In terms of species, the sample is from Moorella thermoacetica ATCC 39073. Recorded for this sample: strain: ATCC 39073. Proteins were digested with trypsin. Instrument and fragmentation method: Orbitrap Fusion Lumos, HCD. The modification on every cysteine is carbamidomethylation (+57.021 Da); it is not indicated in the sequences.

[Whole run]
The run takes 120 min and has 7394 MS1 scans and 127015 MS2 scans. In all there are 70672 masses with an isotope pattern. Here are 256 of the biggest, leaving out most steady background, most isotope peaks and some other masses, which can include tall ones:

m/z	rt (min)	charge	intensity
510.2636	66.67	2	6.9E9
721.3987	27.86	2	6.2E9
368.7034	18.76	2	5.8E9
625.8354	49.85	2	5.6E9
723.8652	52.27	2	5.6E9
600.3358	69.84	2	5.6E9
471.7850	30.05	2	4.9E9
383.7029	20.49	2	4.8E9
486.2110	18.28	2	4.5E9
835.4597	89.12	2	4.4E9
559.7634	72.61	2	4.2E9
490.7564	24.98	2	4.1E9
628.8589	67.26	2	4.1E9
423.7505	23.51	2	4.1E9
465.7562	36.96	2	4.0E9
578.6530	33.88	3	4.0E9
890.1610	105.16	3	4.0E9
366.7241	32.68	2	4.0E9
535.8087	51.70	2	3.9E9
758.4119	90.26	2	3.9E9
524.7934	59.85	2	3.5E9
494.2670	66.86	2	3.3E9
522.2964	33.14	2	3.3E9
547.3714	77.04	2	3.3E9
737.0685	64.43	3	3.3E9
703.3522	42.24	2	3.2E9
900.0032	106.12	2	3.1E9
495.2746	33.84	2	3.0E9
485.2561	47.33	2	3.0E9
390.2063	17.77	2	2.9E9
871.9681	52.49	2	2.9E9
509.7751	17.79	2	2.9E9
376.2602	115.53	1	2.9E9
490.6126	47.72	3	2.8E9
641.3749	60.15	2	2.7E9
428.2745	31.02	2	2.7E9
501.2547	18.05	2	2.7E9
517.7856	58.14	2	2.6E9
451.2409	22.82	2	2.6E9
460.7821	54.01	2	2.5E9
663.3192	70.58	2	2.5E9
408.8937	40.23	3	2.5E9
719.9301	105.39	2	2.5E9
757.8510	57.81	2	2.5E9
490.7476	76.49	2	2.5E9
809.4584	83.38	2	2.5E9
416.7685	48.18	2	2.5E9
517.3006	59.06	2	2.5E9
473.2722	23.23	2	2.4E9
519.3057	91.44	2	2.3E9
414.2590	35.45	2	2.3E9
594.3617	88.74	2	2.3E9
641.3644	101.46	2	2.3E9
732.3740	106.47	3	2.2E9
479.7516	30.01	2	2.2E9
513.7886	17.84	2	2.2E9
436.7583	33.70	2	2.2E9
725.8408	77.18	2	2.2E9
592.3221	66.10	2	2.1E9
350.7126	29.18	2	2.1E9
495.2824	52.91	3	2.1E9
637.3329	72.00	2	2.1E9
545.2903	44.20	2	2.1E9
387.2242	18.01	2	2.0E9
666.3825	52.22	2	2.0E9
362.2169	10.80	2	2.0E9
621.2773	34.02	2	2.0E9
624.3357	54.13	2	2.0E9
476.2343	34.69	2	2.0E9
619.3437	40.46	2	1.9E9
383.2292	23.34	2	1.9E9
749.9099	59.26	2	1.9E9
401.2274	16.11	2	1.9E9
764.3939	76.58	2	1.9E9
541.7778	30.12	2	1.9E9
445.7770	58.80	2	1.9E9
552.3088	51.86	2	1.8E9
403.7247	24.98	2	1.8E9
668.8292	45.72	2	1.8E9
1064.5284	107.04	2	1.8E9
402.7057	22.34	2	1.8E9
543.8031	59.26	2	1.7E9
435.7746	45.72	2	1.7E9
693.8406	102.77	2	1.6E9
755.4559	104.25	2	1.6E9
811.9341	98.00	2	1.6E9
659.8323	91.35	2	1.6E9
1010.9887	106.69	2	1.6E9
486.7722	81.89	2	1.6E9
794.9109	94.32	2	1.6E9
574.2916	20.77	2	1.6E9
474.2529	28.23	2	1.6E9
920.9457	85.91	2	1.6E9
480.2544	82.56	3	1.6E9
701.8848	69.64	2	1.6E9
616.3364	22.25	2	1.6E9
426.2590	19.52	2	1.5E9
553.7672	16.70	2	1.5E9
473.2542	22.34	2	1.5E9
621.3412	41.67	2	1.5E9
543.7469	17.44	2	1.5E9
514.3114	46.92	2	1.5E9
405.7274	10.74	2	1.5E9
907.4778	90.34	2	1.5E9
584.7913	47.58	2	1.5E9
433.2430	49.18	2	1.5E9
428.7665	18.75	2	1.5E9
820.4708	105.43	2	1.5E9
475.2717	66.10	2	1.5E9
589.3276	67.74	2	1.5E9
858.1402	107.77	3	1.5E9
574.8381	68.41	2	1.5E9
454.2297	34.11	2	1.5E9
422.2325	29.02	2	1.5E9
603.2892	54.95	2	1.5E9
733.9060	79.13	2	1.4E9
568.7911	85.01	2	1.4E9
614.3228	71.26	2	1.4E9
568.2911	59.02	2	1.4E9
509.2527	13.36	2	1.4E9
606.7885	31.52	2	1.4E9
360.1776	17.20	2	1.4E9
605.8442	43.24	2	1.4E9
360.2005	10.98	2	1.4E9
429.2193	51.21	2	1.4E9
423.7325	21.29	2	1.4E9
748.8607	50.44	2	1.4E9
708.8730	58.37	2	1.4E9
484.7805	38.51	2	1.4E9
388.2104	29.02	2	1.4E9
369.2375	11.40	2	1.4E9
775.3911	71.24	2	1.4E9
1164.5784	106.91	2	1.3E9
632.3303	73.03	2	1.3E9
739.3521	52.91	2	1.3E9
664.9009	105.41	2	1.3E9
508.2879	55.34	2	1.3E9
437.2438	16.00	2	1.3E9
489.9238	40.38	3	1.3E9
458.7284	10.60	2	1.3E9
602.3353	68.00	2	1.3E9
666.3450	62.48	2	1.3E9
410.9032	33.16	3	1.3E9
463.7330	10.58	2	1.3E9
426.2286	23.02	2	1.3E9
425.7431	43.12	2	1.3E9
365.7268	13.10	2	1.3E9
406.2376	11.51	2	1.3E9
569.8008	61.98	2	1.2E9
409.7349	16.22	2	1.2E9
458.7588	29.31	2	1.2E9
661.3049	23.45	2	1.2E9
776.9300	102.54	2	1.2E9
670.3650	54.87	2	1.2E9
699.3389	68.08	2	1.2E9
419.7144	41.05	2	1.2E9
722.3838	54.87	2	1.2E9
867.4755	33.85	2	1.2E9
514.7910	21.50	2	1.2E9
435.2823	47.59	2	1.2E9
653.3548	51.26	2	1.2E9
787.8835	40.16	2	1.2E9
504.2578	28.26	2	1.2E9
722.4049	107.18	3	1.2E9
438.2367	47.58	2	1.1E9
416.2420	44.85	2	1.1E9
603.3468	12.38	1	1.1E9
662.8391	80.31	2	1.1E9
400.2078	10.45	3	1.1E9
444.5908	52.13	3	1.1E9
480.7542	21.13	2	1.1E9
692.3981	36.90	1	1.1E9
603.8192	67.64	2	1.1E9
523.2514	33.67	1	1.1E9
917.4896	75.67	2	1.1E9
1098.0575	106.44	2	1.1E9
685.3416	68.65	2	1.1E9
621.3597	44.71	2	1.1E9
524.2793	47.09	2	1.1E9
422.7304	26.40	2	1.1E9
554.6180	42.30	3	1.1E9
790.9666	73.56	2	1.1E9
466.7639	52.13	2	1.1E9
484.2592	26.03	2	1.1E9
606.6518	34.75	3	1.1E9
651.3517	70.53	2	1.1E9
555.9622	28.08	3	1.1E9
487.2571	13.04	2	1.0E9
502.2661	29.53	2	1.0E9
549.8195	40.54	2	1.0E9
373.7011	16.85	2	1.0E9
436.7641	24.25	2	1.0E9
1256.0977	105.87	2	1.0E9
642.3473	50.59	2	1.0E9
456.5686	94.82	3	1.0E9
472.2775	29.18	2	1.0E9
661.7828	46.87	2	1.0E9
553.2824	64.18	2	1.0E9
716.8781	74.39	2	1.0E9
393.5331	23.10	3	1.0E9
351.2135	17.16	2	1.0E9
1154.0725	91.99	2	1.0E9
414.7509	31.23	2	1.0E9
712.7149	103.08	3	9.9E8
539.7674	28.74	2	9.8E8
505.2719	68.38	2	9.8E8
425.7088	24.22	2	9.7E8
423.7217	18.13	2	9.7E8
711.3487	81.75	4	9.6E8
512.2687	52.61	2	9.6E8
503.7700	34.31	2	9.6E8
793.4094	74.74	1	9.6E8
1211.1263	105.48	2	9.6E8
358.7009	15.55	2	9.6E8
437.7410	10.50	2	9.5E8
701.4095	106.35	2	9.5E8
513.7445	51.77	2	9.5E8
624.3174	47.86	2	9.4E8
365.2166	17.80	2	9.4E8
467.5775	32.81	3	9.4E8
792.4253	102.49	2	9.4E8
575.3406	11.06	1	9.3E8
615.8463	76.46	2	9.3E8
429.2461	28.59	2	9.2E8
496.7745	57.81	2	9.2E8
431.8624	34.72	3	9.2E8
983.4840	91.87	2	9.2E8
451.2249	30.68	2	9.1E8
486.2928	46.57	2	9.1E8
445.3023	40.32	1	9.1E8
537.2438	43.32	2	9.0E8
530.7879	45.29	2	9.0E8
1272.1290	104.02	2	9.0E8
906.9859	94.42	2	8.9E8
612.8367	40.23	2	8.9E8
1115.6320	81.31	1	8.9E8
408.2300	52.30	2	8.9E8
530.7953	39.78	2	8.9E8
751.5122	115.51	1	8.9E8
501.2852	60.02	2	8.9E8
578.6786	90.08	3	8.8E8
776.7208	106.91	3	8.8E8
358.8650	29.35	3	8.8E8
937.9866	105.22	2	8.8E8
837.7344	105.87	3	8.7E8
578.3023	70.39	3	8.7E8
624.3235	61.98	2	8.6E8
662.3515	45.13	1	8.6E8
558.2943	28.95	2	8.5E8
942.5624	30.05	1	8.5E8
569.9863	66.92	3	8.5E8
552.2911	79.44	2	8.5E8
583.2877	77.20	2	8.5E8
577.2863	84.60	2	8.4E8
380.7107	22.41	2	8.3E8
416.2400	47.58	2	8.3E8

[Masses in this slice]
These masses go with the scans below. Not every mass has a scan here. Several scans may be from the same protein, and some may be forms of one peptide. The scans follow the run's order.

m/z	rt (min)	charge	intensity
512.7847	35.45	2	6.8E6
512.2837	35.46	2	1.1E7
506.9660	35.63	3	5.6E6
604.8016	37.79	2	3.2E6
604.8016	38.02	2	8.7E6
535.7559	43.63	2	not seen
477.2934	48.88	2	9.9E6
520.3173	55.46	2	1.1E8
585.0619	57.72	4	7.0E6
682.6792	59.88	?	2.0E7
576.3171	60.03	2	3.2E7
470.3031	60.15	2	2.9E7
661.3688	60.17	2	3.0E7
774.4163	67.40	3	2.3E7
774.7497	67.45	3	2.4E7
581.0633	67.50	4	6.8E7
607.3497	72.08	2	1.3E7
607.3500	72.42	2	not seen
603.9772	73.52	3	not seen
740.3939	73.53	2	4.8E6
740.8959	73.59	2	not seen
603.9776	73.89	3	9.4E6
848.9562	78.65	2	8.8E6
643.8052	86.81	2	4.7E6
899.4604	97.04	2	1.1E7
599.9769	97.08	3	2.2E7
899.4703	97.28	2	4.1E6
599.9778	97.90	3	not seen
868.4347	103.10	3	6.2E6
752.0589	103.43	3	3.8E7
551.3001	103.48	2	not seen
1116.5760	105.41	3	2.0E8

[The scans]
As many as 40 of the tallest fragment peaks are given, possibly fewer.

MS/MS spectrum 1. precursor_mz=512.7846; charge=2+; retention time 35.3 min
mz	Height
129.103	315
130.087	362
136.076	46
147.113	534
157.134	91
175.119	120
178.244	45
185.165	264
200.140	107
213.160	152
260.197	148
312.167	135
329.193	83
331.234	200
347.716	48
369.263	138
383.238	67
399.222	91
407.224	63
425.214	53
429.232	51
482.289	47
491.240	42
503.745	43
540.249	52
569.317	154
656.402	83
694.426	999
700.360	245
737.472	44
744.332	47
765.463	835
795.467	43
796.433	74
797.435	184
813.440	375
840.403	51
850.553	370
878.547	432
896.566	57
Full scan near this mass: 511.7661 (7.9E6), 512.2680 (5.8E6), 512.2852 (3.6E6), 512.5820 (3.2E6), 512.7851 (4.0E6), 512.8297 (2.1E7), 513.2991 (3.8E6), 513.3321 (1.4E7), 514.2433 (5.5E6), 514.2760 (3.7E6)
Possible peptides:
1) NLPGLQPER with an M+1 precursor (prob. 40%)
Source protein: Ppx/GppA phosphatase (Moth_0093, Q2RMA7), if the peptide is right
Matched peaks:
- 175.119: y1
- 200.140: a2
- 796.433: y7
- 797.435: y7 iso1

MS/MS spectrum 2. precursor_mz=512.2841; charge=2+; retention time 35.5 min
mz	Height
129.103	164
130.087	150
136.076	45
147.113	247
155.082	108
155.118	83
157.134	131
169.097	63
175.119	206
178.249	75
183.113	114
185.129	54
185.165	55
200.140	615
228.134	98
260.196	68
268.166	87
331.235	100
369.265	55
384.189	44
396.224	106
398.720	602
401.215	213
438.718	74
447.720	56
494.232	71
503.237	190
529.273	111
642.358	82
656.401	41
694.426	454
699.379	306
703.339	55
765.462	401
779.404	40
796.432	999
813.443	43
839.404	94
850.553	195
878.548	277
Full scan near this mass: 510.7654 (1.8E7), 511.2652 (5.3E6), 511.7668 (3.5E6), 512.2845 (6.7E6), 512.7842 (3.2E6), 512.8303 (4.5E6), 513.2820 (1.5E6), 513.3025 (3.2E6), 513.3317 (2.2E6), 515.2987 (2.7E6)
Possible peptides:
1) NLPGLQPER (prob. 99%)
Source protein: Ppx/GppA phosphatase (Moth_0093, Q2RMA7)
Matched peaks:
- 155.082: internal-PG
- 175.119: y1
- 200.140: a2
- 228.134: b2
- 268.166: internal-LPG
- 384.189: y3-NH3
- 396.224: internal-PGLQ
- 398.720: y7++
- 401.215: y3
- 529.273: y4
- 642.358: y5
- 699.379: y6
- 779.404: y7-NH3
- 796.432: y7

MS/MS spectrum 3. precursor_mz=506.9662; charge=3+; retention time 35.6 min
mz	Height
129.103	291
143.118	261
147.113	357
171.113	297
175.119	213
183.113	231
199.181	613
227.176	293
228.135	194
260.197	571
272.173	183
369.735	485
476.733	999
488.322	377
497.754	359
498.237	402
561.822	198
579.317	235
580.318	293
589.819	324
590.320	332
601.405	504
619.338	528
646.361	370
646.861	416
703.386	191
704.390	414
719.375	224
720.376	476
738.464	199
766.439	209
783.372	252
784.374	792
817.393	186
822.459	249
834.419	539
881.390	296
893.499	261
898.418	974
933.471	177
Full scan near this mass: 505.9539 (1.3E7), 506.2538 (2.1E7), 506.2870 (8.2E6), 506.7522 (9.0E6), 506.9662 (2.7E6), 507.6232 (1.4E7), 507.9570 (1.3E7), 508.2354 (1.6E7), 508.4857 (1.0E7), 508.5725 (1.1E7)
Possible peptides:
1) LLLGEVAGEHVKPR with an M+1 precursor (prob. 90%)
Source protein: Ppx/GppA phosphatase (Moth_0093, Q2RMA7)
Matched peaks:
- 175.119: y1
- 199.181: a2
- 227.176: b2
- 272.173: y2
- 589.819: y11++
- 590.320: y11++ iso1
- 646.361: y12++
- 646.861: y12++ iso1
- 822.459: y7
- 893.499: y8

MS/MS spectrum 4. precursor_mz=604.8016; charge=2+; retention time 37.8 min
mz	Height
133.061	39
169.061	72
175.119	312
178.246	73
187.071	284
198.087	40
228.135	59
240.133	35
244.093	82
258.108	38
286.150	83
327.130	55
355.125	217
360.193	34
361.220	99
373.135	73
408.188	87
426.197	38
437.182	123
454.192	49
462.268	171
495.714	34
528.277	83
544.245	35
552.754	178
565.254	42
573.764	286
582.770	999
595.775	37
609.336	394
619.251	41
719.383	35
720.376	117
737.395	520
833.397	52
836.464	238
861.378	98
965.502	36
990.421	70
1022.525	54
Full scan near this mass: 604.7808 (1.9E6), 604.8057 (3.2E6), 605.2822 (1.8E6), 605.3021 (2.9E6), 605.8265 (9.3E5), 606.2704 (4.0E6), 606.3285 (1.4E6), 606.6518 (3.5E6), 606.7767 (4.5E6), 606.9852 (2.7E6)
Possible peptides:
1) EGGEVQFTSVR (prob. 99%)
Source protein: Ppx/GppA phosphatase (Moth_0093, Q2RMA7)
Matched peaks:
- 169.061: b2-H2O
- 175.119: y1
- 187.071: b2
- 228.135: internal-VQ
- 244.093: b3
- 355.125: b4-H2O
- 360.193: y6-H2O++
- 361.220: y3
- 373.135: b4
- 454.192: b5-H2O
- 462.268: y4
- 609.336: y5
- 719.383: y6-H2O
- 737.395: y6
- 836.464: y7
- 965.502: y8
- 1022.525: y9

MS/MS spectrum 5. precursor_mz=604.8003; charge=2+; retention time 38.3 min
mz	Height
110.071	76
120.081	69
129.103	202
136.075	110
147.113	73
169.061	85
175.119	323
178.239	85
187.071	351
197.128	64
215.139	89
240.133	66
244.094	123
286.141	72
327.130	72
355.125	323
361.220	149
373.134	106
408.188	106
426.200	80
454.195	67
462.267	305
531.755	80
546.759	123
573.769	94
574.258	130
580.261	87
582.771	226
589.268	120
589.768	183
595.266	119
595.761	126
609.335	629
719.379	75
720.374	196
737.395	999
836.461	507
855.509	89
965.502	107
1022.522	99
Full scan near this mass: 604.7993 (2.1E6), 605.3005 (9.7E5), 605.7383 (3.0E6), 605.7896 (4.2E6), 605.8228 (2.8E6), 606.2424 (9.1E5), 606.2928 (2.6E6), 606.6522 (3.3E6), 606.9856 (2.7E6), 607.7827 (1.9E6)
The same precursor as scan 4 and at about the same time. Recurring here: that scan's y1, y3, y4, y5, y6, y7, y8 and y9.
Possible peptides:
1) EGGEVQFTSVR (prob. 99%)
Source protein: Ppx/GppA phosphatase (Moth_0093, Q2RMA7)
Matched peaks:
- 120.081: Imm-F
- 169.061: b2-H2O
- 175.119: y1
- 187.071: b2
- 244.094: b3
- 286.141: internal-GEV
- 355.125: b4-H2O
- 361.220: y3
- 373.134: b4
- 454.195: b5-H2O
- 462.267: y4
- 609.335: y5
- 719.379: y6-H2O
- 720.374: y6-NH3
- 737.395: y6
- 836.461: y7
- 965.502: y8
- 1022.522: y9

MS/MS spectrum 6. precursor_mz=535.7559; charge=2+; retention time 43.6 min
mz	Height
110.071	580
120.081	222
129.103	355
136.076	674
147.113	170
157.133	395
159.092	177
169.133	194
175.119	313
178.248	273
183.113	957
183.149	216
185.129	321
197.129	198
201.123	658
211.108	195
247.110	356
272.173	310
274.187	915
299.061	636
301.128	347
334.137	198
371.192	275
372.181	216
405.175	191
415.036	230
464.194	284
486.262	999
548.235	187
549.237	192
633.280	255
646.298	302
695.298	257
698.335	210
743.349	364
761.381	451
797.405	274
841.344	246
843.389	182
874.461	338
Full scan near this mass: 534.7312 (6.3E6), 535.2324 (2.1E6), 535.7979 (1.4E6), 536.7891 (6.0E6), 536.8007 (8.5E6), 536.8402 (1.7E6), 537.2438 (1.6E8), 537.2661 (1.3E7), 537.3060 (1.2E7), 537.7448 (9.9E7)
Possible peptides: unknown

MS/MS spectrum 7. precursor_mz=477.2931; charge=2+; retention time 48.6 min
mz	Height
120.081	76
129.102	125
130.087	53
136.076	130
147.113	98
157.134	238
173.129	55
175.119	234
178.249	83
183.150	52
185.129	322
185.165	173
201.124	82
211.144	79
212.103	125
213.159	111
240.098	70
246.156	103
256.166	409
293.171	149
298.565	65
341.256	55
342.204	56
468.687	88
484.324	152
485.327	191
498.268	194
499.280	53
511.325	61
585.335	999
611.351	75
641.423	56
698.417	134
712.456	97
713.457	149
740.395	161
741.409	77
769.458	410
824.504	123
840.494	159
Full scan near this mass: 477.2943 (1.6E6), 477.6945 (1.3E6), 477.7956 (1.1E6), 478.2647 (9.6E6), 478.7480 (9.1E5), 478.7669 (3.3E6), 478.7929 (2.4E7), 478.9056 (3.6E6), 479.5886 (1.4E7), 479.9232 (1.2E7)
Possible peptides:
1) LAALPLEAR (prob. 99%)
Source protein: Ppx/GppA phosphatase (Moth_0093, Q2RMA7)
Matched peaks:
- 157.134: a2
- 175.119: y1
- 183.150: internal-LP-CO
- 185.129: b2
- 211.144: internal-LP
- 246.156: y2
- 256.166: b3
- 293.171: y5++
- 585.335: y5
- 698.417: y6
- 769.458: y7
- 840.494: y8

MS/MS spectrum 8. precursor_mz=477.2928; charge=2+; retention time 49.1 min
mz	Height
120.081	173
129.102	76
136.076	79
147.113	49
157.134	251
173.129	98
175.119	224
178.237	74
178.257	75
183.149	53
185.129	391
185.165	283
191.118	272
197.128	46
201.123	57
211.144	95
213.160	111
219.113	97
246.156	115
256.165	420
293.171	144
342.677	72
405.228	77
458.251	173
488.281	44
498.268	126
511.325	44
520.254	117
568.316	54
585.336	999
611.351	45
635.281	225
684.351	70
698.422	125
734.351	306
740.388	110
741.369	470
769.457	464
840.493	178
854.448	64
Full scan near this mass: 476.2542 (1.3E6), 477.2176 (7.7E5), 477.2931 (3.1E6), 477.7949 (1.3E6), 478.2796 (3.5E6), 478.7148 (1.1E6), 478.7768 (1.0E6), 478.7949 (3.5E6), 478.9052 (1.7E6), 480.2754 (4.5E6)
Same precursor as scan 7 and at about the same time. The peaks in common include scan 7's b3, y1, y2, y5, y5++, y6, y7 and y8.
Possible peptides:
1) LAALPLEAR (prob. 99%)
Source protein: Ppx/GppA phosphatase (Moth_0093, Q2RMA7)
Matched peaks:
- 157.134: a2
- 175.119: y1
- 183.149: internal-LP-CO
- 185.129: b2
- 211.144: internal-LP
- 246.156: y2
- 256.165: b3
- 293.171: y5++
- 488.281: y4
- 585.336: y5
- 698.422: y6
- 769.457: y7
- 840.493: y8
Looks chimeric with: AFVDDMVR [z=2] - b2 219.113, y3 405.228, y4 520.254, y5 635.281, y6 734.351

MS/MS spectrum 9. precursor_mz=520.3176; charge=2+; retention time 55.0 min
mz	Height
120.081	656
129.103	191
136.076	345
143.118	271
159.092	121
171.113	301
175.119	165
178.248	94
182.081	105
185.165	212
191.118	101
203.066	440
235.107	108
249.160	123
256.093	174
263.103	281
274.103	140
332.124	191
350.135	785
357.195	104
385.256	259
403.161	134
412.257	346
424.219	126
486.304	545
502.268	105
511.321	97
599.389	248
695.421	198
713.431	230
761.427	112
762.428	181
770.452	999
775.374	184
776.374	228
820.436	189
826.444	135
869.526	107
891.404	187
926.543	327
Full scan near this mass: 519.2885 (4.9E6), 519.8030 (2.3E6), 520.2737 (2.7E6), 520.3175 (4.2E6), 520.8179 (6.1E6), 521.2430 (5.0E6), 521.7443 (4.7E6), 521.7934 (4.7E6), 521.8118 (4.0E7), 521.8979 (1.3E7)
Possible peptides:
1) LGVGNITPLR (prob. 99%)
Source protein: Phosphopentomutase (deoB, Q2RID0)
Matched peaks:
- 143.118: a2
- 171.113: b2
- 175.119: y1
- 385.256: y3
- 424.219: b5-NH3
- 486.304: y4
- 599.389: y5
- 695.421: y6-H2O
- 713.431: y6
- 770.452: y7
- 869.526: y8
- 926.543: y9

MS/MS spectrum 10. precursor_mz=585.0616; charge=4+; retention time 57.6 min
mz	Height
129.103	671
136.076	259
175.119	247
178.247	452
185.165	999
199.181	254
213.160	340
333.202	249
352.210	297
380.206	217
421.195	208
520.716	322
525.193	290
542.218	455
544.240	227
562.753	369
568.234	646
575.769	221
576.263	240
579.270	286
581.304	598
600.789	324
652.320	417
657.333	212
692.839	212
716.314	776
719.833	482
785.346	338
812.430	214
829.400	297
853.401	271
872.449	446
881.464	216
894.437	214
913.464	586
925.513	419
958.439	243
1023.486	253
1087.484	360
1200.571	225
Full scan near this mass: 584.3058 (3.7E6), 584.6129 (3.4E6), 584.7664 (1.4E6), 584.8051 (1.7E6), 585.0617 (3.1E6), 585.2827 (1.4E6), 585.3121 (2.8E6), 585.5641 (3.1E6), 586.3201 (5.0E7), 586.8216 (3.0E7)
Possible peptides:
1) VLGNKPASGTVIIEELGAEHM[+15.9949]R (prob. 90%)
Source protein: Phosphopentomutase (deoB, Q2RID0)
Matched peaks:
- 175.119: y1
- 185.165: a2
- 213.160: b2
- 600.789: y10++
- 652.320: y6-CH4SO
- 657.333: y11++
- 716.314: y6
- 829.400: y7
- 881.464: y17-CH4SO++
- 913.464: y17++
- 925.513: b10
- 958.439: y8
- 1023.486: y9-CH4SO
- 1087.484: y9
- 1200.571: y10

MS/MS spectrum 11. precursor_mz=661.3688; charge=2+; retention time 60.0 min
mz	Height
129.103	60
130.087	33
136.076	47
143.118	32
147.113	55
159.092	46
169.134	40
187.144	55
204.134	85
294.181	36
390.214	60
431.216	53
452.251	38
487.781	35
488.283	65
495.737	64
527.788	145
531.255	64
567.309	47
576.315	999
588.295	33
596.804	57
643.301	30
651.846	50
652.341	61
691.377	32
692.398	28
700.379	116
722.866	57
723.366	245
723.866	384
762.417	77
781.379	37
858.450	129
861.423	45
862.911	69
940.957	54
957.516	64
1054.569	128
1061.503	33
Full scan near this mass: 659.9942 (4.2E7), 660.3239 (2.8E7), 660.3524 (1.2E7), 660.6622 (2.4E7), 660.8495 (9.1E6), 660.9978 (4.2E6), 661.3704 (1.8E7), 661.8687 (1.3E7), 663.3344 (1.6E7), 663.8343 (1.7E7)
Possible peptides:
1) GIPPVGTPAAAWGK (prob. 99%)
Source protein: Phosphopentomutase (deoB, Q2RID0)
Matched peaks:
- 129.103: y1-H2O
- 130.087: y1-NH3
- 143.118: a2
- 147.113: y1
- 159.092: Imm-W
- 204.134: y2
- 294.181: internal-PPV
- 390.214: y3
- 452.251: internal-PPVGT
- 527.788: y11++
- 567.309: y12-H2O++
- 576.315: y12++
- 700.379: y7
- 858.450: y9
- 957.516: y10
- 1054.569: y11

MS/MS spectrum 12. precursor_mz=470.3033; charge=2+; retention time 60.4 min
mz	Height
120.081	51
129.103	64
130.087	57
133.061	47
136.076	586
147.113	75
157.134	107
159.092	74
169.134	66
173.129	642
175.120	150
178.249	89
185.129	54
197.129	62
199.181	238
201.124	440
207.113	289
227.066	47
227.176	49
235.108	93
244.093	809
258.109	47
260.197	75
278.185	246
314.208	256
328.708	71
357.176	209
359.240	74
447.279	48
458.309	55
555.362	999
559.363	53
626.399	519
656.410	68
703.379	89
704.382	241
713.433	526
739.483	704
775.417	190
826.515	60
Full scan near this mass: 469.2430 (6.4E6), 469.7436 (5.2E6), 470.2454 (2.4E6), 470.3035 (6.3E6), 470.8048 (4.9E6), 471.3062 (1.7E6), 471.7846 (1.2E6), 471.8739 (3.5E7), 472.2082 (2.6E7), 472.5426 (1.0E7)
Possible peptides:
1) SLLAPVLAR (prob. 99%)
Source protein: Ppx/GppA phosphatase (Moth_0093, Q2RMA7)
Matched peaks:
- 157.134: internal-LA-CO
- 169.134: internal-PV-CO
- 173.129: a2
- 175.120: y1
- 185.129: internal-LA
- 197.129: internal-PV
- 199.181: internal-LL-CO
- 201.124: b2
- 227.176: internal-LL
- 278.185: y5++
- 314.208: b3
- 359.240: y3
- 458.309: y4
- 555.362: y5
- 626.399: y6
- 739.483: y7

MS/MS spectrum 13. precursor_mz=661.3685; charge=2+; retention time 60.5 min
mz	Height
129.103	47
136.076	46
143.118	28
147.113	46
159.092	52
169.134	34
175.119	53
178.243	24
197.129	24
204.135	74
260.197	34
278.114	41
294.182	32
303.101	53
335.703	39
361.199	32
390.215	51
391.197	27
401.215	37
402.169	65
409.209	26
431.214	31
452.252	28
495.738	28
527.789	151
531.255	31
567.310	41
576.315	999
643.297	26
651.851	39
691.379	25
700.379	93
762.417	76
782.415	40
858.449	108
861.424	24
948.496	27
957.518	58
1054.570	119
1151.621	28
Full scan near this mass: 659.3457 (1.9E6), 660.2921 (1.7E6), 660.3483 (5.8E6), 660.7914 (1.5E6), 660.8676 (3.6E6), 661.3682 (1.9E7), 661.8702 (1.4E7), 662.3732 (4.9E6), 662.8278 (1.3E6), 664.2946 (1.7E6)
The same precursor as scan 11. The peaks in common include scan 11's y2, y3, y7, y9, y10, y11, y11++ and y12++.
Possible peptides:
1) GIPPVGTPAAAWGK (prob. 99%)
Source protein: Phosphopentomutase (deoB, Q2RID0)
Matched peaks:
- 129.103: y1-H2O
- 143.118: a2
- 147.113: y1
- 159.092: Imm-W
- 169.134: internal-PV-CO
- 197.129: internal-PV
- 204.135: y2
- 294.182: internal-PPV
- 390.215: y3
- 401.215: y8++
- 452.252: internal-PPVGT
- 527.789: y11++
- 567.310: y12-H2O++
- 576.315: y12++
- 700.379: y7
- 858.449: y9
- 957.518: y10
- 1054.570: y11
- 1151.621: y12

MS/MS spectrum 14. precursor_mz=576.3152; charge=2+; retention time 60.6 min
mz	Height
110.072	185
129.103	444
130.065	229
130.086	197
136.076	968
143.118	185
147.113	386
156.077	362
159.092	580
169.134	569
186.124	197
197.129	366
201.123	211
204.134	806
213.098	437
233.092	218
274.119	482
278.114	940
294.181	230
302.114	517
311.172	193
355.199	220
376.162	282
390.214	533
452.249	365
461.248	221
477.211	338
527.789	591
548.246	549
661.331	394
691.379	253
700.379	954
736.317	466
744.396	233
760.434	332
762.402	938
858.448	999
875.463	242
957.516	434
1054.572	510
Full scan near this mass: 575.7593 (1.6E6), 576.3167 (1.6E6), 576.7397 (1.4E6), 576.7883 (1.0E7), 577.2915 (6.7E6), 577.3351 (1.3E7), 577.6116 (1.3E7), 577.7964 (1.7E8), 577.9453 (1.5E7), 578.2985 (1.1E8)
Compared with scan 13, the neutral mass is about 170.11 Da lighter. Shared peaks include scan 13's y1, y2, y3, y7, y9, y10, y11 and y11++.
Possible peptides:
1) PPVGTPAAAWGK (prob. 99%)
Source protein: Phosphopentomutase (deoB, Q2RID0)
Matched peaks:
- 129.103: y1-H2O
- 130.086: y1-NH3
- 147.113: y1
- 159.092: Imm-W
- 169.134: internal-PV-CO
- 186.124: y2-H2O
- 197.129: internal-PV
- 204.134: y2
- 294.181: b3
- 311.172: internal-PAAA
- 355.199: internal-PVGT
- 390.214: y3
- 452.249: b5
- 461.248: y4
- 527.789: y11++
- 691.379: b8
- 700.379: y7
- 858.448: y9
- 957.516: y10
- 1054.572: y11

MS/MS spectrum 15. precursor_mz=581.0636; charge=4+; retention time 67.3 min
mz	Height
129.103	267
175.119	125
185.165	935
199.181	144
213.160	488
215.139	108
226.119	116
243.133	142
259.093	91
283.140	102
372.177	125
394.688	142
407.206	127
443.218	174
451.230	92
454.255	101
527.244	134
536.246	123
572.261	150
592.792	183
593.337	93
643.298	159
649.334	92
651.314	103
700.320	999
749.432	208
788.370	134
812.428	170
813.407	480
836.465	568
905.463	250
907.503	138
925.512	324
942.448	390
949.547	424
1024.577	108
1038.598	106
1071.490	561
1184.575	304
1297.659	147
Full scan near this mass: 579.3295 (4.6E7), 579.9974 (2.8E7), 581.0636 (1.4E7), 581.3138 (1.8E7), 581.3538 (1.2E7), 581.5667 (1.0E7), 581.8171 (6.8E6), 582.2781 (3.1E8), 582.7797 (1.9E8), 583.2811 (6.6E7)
Relative to scan 10, the neutral mass is about 15.99 Da lighter. The peaks in common include that scan's b2, b10 and y1. Shifted by that mass: that scan's y6 to 700.320, y7 to 813.407, y8 to 942.448, y9 to 1071.490, y10 to 1184.575.
Possible peptides:
1) VLGNKPASGTVIIEELGAEHMR (prob. 99%)
Source protein: Phosphopentomutase (deoB, Q2RID0)
Matched peaks:
- 175.119: y1
- 185.165: a2
- 213.160: b2
- 215.139: internal-IE-CO
- 243.133: internal-IE
- 259.093: internal-EE
- 372.177: internal-IEE
- 407.206: y7++
- 443.218: y3
- 454.255: b10-H2O++
- 527.244: y9-H2O++
- 536.246: y9++
- 572.261: y4
- 592.792: y10++
- 643.298: y5
- 649.334: y11++
- 700.320: y6
- 749.432: b8-H2O
- 813.407: y7
- 905.463: y17++
- 907.503: b10-H2O
- 925.512: b10
- 942.448: y8
- 1024.577: b11
- 1071.490: y9
- 1184.575: y10
- 1297.659: y11

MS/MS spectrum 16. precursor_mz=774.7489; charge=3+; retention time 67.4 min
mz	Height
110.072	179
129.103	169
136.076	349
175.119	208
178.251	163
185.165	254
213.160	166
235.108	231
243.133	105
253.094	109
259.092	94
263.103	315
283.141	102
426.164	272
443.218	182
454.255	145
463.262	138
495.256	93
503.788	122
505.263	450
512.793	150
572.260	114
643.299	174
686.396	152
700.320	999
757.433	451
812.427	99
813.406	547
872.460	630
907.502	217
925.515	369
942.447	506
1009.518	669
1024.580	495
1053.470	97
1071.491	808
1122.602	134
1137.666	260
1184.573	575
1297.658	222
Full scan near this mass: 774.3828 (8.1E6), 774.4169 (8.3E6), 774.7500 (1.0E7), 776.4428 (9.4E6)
Possible peptides:
1) VLGNKPASGTVIIEELGAEHMR with an M+1 precursor (prob. 99%)
Source protein: Phosphopentomutase (deoB, Q2RID0)
Matched peaks:
- 110.072: Imm-H
- 175.119: y1
- 185.165: a2
- 213.160: b2
- 243.133: internal-IE
- 259.092: internal-EE
- 443.218: y3
- 454.255: b10-H2O++
- 463.262: b10++
- 503.788: b11-H2O++
- 512.793: b11++
- 572.260: y4
- 643.299: y5
- 700.320: y6
- 813.406: y7
- 907.502: b10-H2O
- 925.515: b10
- 942.447: y8
- 1024.580: b11
- 1053.470: y9-H2O
- 1071.491: y9
- 1137.666: b12
- 1184.573: y10
- 1297.658: y11

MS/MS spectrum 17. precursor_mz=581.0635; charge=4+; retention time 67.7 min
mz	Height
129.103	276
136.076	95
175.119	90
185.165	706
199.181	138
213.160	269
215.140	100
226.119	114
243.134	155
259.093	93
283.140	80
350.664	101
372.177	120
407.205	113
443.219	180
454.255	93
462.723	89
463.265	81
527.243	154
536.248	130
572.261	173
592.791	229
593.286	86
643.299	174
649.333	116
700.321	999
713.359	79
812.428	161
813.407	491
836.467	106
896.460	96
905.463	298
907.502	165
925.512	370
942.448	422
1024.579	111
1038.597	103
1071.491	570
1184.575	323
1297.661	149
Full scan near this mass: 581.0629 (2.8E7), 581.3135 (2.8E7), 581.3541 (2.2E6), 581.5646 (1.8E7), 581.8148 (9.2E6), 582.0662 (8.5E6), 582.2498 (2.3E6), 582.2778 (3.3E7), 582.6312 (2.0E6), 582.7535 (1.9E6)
The same precursor as scan 15 and at about the same time. The peaks in common include scan 15's y8, y9, y9++, y10, y10++, y11, y11++ and y17++.
Possible peptides:
1) VLGNKPASGTVIIEELGAEHMR (prob. 99%)
Source protein: Phosphopentomutase (deoB, Q2RID0)
Matched peaks:
- 175.119: y1
- 185.165: a2
- 213.160: b2
- 215.140: internal-IE-CO
- 243.134: internal-IE
- 259.093: internal-EE
- 350.664: y6++
- 372.177: internal-IEE
- 407.205: y7++
- 443.219: y3
- 454.255: b10-H2O++
- 462.723: y8-H2O++
- 527.243: y9-H2O++
- 536.248: y9++
- 572.261: y4
- 592.791: y10++
- 643.299: y5
- 649.333: y11++
- 700.321: y6
- 813.407: y7
- 896.460: y17-H2O++
- 905.463: y17++
- 907.502: b10-H2O
- 925.512: b10
- 942.448: y8
- 1024.579: b11
- 1071.491: y9
- 1184.575: y10
- 1297.661: y11

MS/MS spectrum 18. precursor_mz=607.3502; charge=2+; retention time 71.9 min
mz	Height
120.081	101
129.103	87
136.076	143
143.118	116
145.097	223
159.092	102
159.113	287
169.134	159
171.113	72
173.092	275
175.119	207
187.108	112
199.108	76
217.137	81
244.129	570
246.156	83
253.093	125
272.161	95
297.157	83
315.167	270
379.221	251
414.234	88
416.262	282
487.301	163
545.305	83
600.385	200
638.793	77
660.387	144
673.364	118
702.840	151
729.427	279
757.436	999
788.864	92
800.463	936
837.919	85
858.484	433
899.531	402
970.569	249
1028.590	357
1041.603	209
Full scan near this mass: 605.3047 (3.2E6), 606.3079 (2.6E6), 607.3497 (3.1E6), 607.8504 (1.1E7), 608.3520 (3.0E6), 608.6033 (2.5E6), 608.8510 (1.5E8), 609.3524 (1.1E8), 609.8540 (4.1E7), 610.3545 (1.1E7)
Possible peptides:
1) TAAAVAELAGLAR (prob. 99%)
Source protein: Ppx/GppA phosphatase (Moth_0093, Q2RMA7)
Matched peaks:
- 143.118: internal-AV-CO
- 145.097: a2
- 171.113: internal-AV
- 173.092: b2
- 175.119: y1
- 244.129: b3
- 246.156: y2
- 297.157: b4-H2O
- 315.167: b4
- 414.234: b5
- 416.262: y4
- 487.301: y5
- 600.385: y6
- 729.427: y7
- 800.463: y8
- 899.531: y9
- 970.569: y10
- 1041.603: y11
Looks chimeric with: SVGLTPPFIQR [z=2] - b2 187.108, y5 660.387, y6 757.436, y7 858.484, y9 1028.590

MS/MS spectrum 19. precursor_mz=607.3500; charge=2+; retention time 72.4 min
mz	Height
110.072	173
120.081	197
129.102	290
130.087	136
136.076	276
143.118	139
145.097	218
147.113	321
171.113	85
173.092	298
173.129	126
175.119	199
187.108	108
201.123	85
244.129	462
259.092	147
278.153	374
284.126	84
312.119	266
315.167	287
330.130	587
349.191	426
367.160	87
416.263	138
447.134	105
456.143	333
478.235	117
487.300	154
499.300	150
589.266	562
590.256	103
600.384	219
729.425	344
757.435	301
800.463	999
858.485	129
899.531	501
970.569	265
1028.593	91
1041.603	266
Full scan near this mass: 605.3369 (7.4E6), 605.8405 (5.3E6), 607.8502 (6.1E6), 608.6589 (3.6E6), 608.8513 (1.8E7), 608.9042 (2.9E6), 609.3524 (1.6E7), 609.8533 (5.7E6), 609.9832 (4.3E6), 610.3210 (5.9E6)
The same precursor as scan 18 and at about the same time. The peaks in common include that scan's y4, y5, y6, y7, y8, y9, y10 and y11.
Possible peptides:
1) TAAAVAELAGLAR (prob. 99%)
Source protein: Ppx/GppA phosphatase (Moth_0093, Q2RMA7)
Matched peaks:
- 143.118: internal-AV-CO
- 145.097: a2
- 171.113: internal-AV
- 173.092: b2
- 175.119: y1
- 244.129: b3
- 315.167: b4
- 416.263: y4
- 487.300: y5
- 600.384: y6
- 729.425: y7
- 800.463: y8
- 899.531: y9
- 970.569: y10
- 1041.603: y11

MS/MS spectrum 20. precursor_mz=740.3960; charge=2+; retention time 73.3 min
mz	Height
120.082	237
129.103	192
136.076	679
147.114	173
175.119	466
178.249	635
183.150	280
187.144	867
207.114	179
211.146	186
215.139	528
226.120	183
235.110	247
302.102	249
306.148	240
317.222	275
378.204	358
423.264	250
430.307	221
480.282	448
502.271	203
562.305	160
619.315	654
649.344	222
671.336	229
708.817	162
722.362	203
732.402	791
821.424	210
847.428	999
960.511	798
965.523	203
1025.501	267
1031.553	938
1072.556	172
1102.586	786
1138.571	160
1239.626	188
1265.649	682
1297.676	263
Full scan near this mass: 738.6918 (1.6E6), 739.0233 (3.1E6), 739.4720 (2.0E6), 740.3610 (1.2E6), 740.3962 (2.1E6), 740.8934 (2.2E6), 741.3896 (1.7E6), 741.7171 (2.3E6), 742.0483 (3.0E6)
Possible peptides:
1) TLYAALDIGSNSVR (prob. 99%)
Source protein: Ppx/GppA phosphatase (Moth_0093, Q2RMA7)
Matched peaks:
- 136.076: Imm-Y
- 175.119: y1
- 187.144: a2
- 207.114: internal-YA-CO
- 215.139: b2
- 235.110: internal-YA
- 306.148: internal-YAA
- 378.204: b3
- 502.271: b5-H2O
- 619.315: y6
- 732.402: y7
- 847.428: y8
- 960.511: y9
- 1031.553: y10
- 1102.586: y11
- 1265.649: y12

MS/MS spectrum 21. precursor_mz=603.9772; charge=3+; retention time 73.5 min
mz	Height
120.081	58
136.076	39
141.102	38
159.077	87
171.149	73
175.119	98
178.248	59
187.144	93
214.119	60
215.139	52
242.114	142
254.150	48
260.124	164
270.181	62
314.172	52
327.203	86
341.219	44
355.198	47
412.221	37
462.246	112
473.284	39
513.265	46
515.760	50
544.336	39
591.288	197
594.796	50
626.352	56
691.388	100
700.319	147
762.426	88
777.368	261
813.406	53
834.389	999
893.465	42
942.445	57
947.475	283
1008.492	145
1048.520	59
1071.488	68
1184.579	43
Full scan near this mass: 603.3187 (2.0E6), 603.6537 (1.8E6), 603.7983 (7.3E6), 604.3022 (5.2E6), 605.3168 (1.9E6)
Relative to scan 17, the neutral mass is about 511.32 Da lighter. Shared peaks include that scan's y1, y6, y7, y8, y9 and y10. Shifted by that mass: scan 17's b11 to 513.265 (b6 here).
Possible peptides:
1) PASGTVIIEELGAEHMR (prob. 90%)
Source protein: Phosphopentomutase (deoB, Q2RID0)
Matched peaks:
- 141.102: a2
- 175.119: y1
- 513.265: b6
- 626.352: b7
- 700.319: y6
- 813.406: y7
- 942.445: y8
- 1071.488: y9
- 1184.579: y10

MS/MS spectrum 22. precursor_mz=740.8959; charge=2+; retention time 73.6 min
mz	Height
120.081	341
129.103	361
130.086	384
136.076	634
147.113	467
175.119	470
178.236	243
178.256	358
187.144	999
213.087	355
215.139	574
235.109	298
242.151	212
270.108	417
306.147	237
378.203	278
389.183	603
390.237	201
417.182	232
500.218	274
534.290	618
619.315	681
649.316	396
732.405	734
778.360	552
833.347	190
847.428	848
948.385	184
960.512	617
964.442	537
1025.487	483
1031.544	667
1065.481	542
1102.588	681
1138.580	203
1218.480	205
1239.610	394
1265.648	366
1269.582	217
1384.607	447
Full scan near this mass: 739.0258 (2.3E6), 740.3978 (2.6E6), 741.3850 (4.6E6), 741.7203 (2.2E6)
Possible peptides:
1) TLYAALDIGSNSVR with an M+1 precursor (prob. 99%)
Source protein: Ppx/GppA phosphatase (Moth_0093, Q2RMA7)
Matched peaks:
- 136.076: Imm-Y
- 175.119: y1
- 187.144: a2
- 215.139: b2
- 235.109: internal-YA
- 306.147: internal-YAA
- 378.203: b3
- 619.315: y6
- 732.405: y7
- 847.428: y8
- 960.512: y9
- 1031.544: y10
- 1102.588: y11
- 1265.648: y12

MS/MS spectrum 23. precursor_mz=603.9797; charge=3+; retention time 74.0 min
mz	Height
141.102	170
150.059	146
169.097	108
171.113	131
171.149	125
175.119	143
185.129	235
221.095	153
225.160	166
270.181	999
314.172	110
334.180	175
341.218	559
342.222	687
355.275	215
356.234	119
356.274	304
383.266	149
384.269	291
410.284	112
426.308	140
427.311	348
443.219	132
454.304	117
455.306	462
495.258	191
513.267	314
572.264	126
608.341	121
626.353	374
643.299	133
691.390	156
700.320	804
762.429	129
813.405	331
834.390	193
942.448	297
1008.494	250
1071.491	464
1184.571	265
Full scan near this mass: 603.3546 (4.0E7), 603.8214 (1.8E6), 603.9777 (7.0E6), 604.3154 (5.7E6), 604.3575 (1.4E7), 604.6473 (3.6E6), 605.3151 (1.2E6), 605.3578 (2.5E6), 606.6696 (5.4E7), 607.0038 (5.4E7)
The same precursor as scan 21 and at about the same time. Recurring here: scan 21's b6, b7, y1, y6, y7, y8, y9 and y10.
Possible peptides:
1) PASGTVIIEELGAEHMR (prob. 99%)
Source protein: Phosphopentomutase (deoB, Q2RID0)
Matched peaks:
- 141.102: a2
- 169.097: b2
- 175.119: y1
- 443.219: y3
- 495.258: b6-H2O
- 513.267: b6
- 572.264: y4
- 608.341: b7-H2O
- 626.353: b7
- 643.299: y5
- 700.320: y6
- 813.405: y7
- 942.448: y8
- 1071.491: y9
- 1184.571: y10

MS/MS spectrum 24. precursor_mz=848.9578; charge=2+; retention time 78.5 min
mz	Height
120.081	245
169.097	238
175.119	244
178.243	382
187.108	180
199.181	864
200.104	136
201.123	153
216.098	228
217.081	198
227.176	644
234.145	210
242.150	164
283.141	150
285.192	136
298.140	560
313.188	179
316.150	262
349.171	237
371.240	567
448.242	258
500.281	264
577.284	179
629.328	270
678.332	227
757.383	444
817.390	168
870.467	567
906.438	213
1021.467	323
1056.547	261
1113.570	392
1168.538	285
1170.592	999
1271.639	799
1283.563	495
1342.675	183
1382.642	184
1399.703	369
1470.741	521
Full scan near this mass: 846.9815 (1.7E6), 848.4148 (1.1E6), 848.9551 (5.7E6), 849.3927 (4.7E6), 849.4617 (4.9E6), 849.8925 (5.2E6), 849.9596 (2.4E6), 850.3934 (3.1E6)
Possible peptides:
1) LLAGATGGWLQEEPVR (prob. 99%)
Source protein: Ppx/GppA phosphatase (Moth_0093, Q2RMA7)
Matched peaks:
- 175.119: y1
- 199.181: a2
- 200.104: internal-AGA
- 216.098: internal-TGG
- 227.176: b2
- 242.150: internal-LQ
- 313.188: internal-LAGA
- 371.240: y3
- 500.281: y4
- 577.284: y10-NH3++
- 629.328: y5
- 757.383: y6
- 870.467: y7
- 1056.547: y8
- 1113.570: y9
- 1170.592: y10
- 1271.639: y11
- 1342.675: y12
- 1399.703: y13
- 1470.741: y14
Looks chimeric with: VSEVDFDDLTEVDSK [z=2] - b2 187.108, y2 234.145, b3 316.150, y3 349.171, y4 448.242, y6 678.332, y8 906.438, y9 1021.467, y10 1168.538, y11 1283.563, y12 1382.642

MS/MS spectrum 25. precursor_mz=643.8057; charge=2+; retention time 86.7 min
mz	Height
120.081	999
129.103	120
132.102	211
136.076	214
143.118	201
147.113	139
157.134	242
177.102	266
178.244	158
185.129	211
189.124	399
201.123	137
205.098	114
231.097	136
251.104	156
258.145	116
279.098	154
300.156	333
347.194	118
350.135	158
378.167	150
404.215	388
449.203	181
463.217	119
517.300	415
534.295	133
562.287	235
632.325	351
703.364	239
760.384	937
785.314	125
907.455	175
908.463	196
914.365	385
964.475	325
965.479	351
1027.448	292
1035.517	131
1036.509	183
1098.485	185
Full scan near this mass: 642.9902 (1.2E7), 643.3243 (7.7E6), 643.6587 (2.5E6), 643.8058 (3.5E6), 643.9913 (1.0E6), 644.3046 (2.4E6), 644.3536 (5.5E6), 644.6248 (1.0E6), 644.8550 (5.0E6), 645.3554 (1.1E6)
Possible peptides:
1) DTTSGHWELAGL (prob. 80%)
Source protein: Phosphopentomutase (deoB, Q2RID0), if the peptide is right
Matched peaks:
- 132.102: y1
- 189.124: y2
- 404.215: y7-H2O++
- 785.314: b7
- 914.365: b8
- 1027.448: b9
- 1098.485: b10

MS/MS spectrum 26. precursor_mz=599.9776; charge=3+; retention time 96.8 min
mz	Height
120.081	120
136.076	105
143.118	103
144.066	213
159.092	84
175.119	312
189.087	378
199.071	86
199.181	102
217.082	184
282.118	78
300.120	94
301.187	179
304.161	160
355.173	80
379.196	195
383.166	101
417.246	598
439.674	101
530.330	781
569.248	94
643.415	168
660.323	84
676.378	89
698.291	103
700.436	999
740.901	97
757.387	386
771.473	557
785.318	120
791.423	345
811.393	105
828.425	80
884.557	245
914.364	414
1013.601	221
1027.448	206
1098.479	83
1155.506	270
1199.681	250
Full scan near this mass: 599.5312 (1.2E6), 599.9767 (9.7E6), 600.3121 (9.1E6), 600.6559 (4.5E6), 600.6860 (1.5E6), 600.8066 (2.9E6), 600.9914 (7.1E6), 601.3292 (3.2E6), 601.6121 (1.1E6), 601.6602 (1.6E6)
Possible peptides:
1) DTTSGHWELAGLILER (prob. 99%)
Source protein: Phosphopentomutase (deoB, Q2RID0)
Matched peaks:
- 159.092: Imm-W
- 175.119: y1
- 189.087: a2
- 199.071: b2-H2O
- 217.082: b2
- 282.118: internal-SGH
- 304.161: y2
- 383.166: internal-TSGH
- 417.246: y3
- 530.330: y4
- 569.248: b11-H2O++
- 643.415: y5
- 700.436: y6
- 740.901: y13++
- 771.473: y7
- 785.318: b7
- 791.423: y14++
- 884.557: y8
- 914.364: b8
- 1013.601: y9
- 1027.448: b9
- 1098.479: b10
- 1155.506: b11
- 1199.681: y10

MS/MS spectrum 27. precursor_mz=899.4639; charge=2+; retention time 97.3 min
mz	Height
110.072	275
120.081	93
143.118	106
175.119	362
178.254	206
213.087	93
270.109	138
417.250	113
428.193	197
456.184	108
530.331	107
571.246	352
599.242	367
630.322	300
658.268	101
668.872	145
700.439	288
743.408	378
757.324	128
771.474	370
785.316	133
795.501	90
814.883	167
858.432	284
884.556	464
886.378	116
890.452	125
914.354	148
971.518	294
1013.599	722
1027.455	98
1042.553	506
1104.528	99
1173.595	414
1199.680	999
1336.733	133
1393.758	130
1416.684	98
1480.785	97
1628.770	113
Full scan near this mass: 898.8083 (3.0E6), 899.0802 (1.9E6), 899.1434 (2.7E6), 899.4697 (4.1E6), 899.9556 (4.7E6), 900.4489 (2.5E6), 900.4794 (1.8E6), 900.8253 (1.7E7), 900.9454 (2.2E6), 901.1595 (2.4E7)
The same neutral mass as scan 26, in a different charge state. The peaks in common include scan 26's y1, y3, y4, y6, y7, y8, y9 and y10.
Possible peptides:
1) DTTSGHWELAGLILER (prob. 99%)
Source protein: Phosphopentomutase (deoB, Q2RID0)
Matched peaks:
- 110.072: Imm-H
- 175.119: y1
- 417.250: y3
- 530.331: y4
- 571.246: a6
- 599.242: b6
- 668.872: y11++
- 700.439: y6
- 757.324: a7
- 771.474: y7
- 785.316: b7
- 884.556: y8
- 890.452: precursor-H2O++
- 914.354: b8
- 1013.599: y9
- 1027.455: b9
- 1199.680: y10
- 1336.733: y11
- 1393.758: y12
- 1480.785: y13

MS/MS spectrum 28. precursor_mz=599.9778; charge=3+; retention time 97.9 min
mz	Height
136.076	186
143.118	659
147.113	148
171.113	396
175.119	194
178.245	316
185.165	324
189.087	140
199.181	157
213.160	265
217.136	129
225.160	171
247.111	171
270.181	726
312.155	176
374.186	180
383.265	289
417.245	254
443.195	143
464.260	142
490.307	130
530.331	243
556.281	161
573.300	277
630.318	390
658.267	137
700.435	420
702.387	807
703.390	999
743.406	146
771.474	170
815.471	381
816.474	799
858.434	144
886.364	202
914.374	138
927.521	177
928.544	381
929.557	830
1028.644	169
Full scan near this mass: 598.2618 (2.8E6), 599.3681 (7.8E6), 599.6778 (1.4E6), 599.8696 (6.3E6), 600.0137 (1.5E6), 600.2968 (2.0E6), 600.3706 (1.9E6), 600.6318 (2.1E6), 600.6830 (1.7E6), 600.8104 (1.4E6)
The same precursor as scan 26. Shared peaks include scan 26's b8, y1, y3, y4, y6 and y7.
Possible peptides:
1) DTTSGHWELAGLILER (prob. 90%)
Source protein: Phosphopentomutase (deoB, Q2RID0)
Matched peaks:
- 175.119: y1
- 189.087: a2
- 417.245: y3
- 530.331: y4
- 700.435: y6
- 771.474: y7
- 914.374: b8

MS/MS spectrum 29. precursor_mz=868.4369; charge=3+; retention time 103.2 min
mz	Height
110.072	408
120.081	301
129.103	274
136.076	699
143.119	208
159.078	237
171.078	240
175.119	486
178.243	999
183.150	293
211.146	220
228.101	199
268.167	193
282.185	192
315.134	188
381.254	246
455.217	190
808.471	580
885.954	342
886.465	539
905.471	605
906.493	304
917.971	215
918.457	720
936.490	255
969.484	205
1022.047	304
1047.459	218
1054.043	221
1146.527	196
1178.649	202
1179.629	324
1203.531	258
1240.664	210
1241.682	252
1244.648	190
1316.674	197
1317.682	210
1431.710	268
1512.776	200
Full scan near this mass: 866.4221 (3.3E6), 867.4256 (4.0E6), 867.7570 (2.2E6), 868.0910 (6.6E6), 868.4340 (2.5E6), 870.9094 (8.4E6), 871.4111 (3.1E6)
Possible peptides:
1) TSADSVFQIAAHEEVIPVEELYR (prob. 60%)
Source protein: Phosphopentomutase (deoB, Q2RID0), if the peptide is right
Matched peaks:
- 110.072: Imm-H
- 120.081: Imm-F
- 136.076: Imm-Y
- 171.078: b2-H2O
- 175.119: y1
- 455.217: internal-PVEE
- 905.471: y7
- 1022.047: y17++
- 1512.776: y12

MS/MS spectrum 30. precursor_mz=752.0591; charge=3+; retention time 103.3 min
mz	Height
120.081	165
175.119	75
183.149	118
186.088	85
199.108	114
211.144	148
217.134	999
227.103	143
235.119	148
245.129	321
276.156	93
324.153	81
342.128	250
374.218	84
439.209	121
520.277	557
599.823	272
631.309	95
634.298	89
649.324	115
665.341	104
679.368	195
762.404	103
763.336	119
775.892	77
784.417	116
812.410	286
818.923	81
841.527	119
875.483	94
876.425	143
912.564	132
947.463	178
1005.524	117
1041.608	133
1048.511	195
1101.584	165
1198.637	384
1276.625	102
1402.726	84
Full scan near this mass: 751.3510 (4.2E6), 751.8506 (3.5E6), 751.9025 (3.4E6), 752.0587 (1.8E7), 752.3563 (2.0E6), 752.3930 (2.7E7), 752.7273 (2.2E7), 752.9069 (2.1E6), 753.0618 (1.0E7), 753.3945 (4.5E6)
Possible peptides:
1) PFPLYPHGFPPEIIEPFEK (prob. 98%)
Source protein: Phosphopentomutase (deoB, Q2RID0)
Matched peaks:
- 120.081: Imm-F
- 183.149: internal-PL-CO
- 199.108: internal-PE-CO
- 211.144: internal-PL
- 217.134: a2
- 227.103: internal-PE
- 235.119: internal-PH
- 245.129: b2
- 276.156: y2
- 324.153: internal-PPE
- 439.209: internal-PHGF
- 520.277: y4
- 599.823: y10++
- 631.309: y5-H2O
- 649.324: y5
- 665.341: internal-PLYPHG
- 679.368: internal-PPEIIE
- 762.404: y6
- 818.923: y14++
- 875.483: y7
- 1005.524: y17++
- 1101.584: y9
- 1198.637: y10
- 1402.726: y12

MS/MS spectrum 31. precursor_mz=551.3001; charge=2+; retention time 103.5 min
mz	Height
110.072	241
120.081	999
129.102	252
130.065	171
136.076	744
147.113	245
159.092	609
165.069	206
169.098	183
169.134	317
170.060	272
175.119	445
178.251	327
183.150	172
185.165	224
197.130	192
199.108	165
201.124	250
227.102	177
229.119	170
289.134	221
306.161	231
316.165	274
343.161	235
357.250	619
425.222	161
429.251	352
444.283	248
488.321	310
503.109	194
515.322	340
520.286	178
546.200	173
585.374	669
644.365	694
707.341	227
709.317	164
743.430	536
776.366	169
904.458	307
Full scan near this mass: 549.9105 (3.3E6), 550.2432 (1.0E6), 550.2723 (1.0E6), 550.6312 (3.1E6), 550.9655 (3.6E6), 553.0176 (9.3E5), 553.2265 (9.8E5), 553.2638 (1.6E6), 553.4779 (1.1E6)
Possible peptides: no peptide assigned

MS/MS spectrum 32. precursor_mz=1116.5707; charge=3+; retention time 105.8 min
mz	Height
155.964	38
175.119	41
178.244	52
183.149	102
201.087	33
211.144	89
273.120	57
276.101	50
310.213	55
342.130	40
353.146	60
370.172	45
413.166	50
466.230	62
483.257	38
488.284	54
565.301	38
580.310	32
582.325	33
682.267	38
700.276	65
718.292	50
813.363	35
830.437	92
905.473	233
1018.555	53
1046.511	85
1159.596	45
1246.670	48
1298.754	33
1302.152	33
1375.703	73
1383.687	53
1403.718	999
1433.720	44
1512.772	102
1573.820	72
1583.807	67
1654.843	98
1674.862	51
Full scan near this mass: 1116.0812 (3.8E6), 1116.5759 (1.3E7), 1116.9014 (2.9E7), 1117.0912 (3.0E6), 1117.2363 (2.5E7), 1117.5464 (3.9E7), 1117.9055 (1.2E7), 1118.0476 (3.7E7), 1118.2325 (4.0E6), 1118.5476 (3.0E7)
Possible peptides:
1) TGNPIVYTSADSVFQIAAHEEVIPVEELYR (prob. 90%)
Source protein: Phosphopentomutase (deoB, Q2RID0)
Matched peaks:
- 175.119: y1
- 273.120: b3
- 310.213: internal-PIV
- 353.146: b4-NH3
- 370.172: b4
- 466.230: b5-NH3
- 483.257: b5
- 565.301: b6-NH3
- 580.310: y4
- 582.325: b6
- 905.473: y7
- 1018.555: y8
- 1246.670: y10
- 1302.152: y23++
- 1375.703: y11
- 1383.687: y24++
- 1512.772: y12
- 1583.807: y13
- 1654.843: y14
Looks chimeric with: ETEAETGIPFITDVQDELAR [z=2] - y4 488.284, b7 718.292, y7 830.437, y9 1046.511, y10 1159.596, y12 1403.718, y14 1573.820, y15 1674.862

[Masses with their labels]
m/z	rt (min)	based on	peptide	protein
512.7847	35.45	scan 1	NLPGLQPER with an M+1 precursor (only a guess)	Ppx/GppA phosphatase (Q2RMA7), if the peptide is right
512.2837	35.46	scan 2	NLPGLQPER	Ppx/GppA phosphatase (Q2RMA7)
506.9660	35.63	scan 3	LLLGEVAGEHVKPR with an M+1 precursor	Ppx/GppA phosphatase (Q2RMA7)
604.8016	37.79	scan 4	EGGEVQFTSVR	Ppx/GppA phosphatase (Q2RMA7)
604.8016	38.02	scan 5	EGGEVQFTSVR	Ppx/GppA phosphatase (Q2RMA7)
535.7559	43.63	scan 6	unknown	-
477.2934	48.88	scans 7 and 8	LAALPLEAR	Ppx/GppA phosphatase (Q2RMA7)
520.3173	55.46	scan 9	LGVGNITPLR	deoB
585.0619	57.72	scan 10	VLGNKPASGTVIIEELGAEHM[+15.9949]R	deoB
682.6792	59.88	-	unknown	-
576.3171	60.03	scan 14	PPVGTPAAAWGK	deoB
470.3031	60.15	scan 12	SLLAPVLAR	Ppx/GppA phosphatase (Q2RMA7)
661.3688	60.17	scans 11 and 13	GIPPVGTPAAAWGK	deoB
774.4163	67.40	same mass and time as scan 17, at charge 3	VLGNKPASGTVIIEELGAEHMR	deoB
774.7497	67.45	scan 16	VLGNKPASGTVIIEELGAEHMR with an M+1 precursor	deoB
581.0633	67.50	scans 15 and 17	VLGNKPASGTVIIEELGAEHMR	deoB
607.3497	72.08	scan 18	TAAAVAELAGLAR	Ppx/GppA phosphatase (Q2RMA7)
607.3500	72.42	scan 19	TAAAVAELAGLAR	Ppx/GppA phosphatase (Q2RMA7)
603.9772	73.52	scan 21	PASGTVIIEELGAEHMR	deoB
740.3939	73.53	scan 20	TLYAALDIGSNSVR	Ppx/GppA phosphatase (Q2RMA7)
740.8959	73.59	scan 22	TLYAALDIGSNSVR with an M+1 precursor	Ppx/GppA phosphatase (Q2RMA7)
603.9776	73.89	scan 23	PASGTVIIEELGAEHMR	deoB
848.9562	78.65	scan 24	LLAGATGGWLQEEPVR	Ppx/GppA phosphatase (Q2RMA7)
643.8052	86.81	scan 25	DTTSGHWELAGL (uncertain)	deoB, if the peptide is right
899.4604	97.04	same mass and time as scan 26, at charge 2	DTTSGHWELAGLILER	deoB
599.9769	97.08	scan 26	DTTSGHWELAGLILER	deoB
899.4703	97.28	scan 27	DTTSGHWELAGLILER	deoB
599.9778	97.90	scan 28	DTTSGHWELAGLILER	deoB
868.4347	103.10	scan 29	TSADSVFQIAAHEEVIPVEELYR (uncertain)	deoB, if the peptide is right
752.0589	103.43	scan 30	PFPLYPHGFPPEIIEPFEK	deoB
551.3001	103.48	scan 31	unknown	-
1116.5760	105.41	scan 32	TGNPIVYTSADSVFQIAAHEEVIPVEELYR	deoB

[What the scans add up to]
- Scans 2, 3, 4, 5, 7, 8, 12, 18, 19, 20, 22 and 24: 8 peptides of Ppx/GppA phosphatase (Moth_0093, Q2RMA7). These scans cover residues 2-29, 38-53, 55-67, 146-156, 174-182, 233-241 and 243-251 of its 296 residues. Scan 1 may belong here too.
- Scans 9, 10, 11, 13, 14, 15, 16, 17, 21, 23, 26, 27, 28, 30 and 32: 8 peptides of Phosphopentomutase (deoB, Q2RID0). These scans cover residues 50-73, 82-116 and 122-173 of its 389 residues. Scans 25 and 29 may belong here too.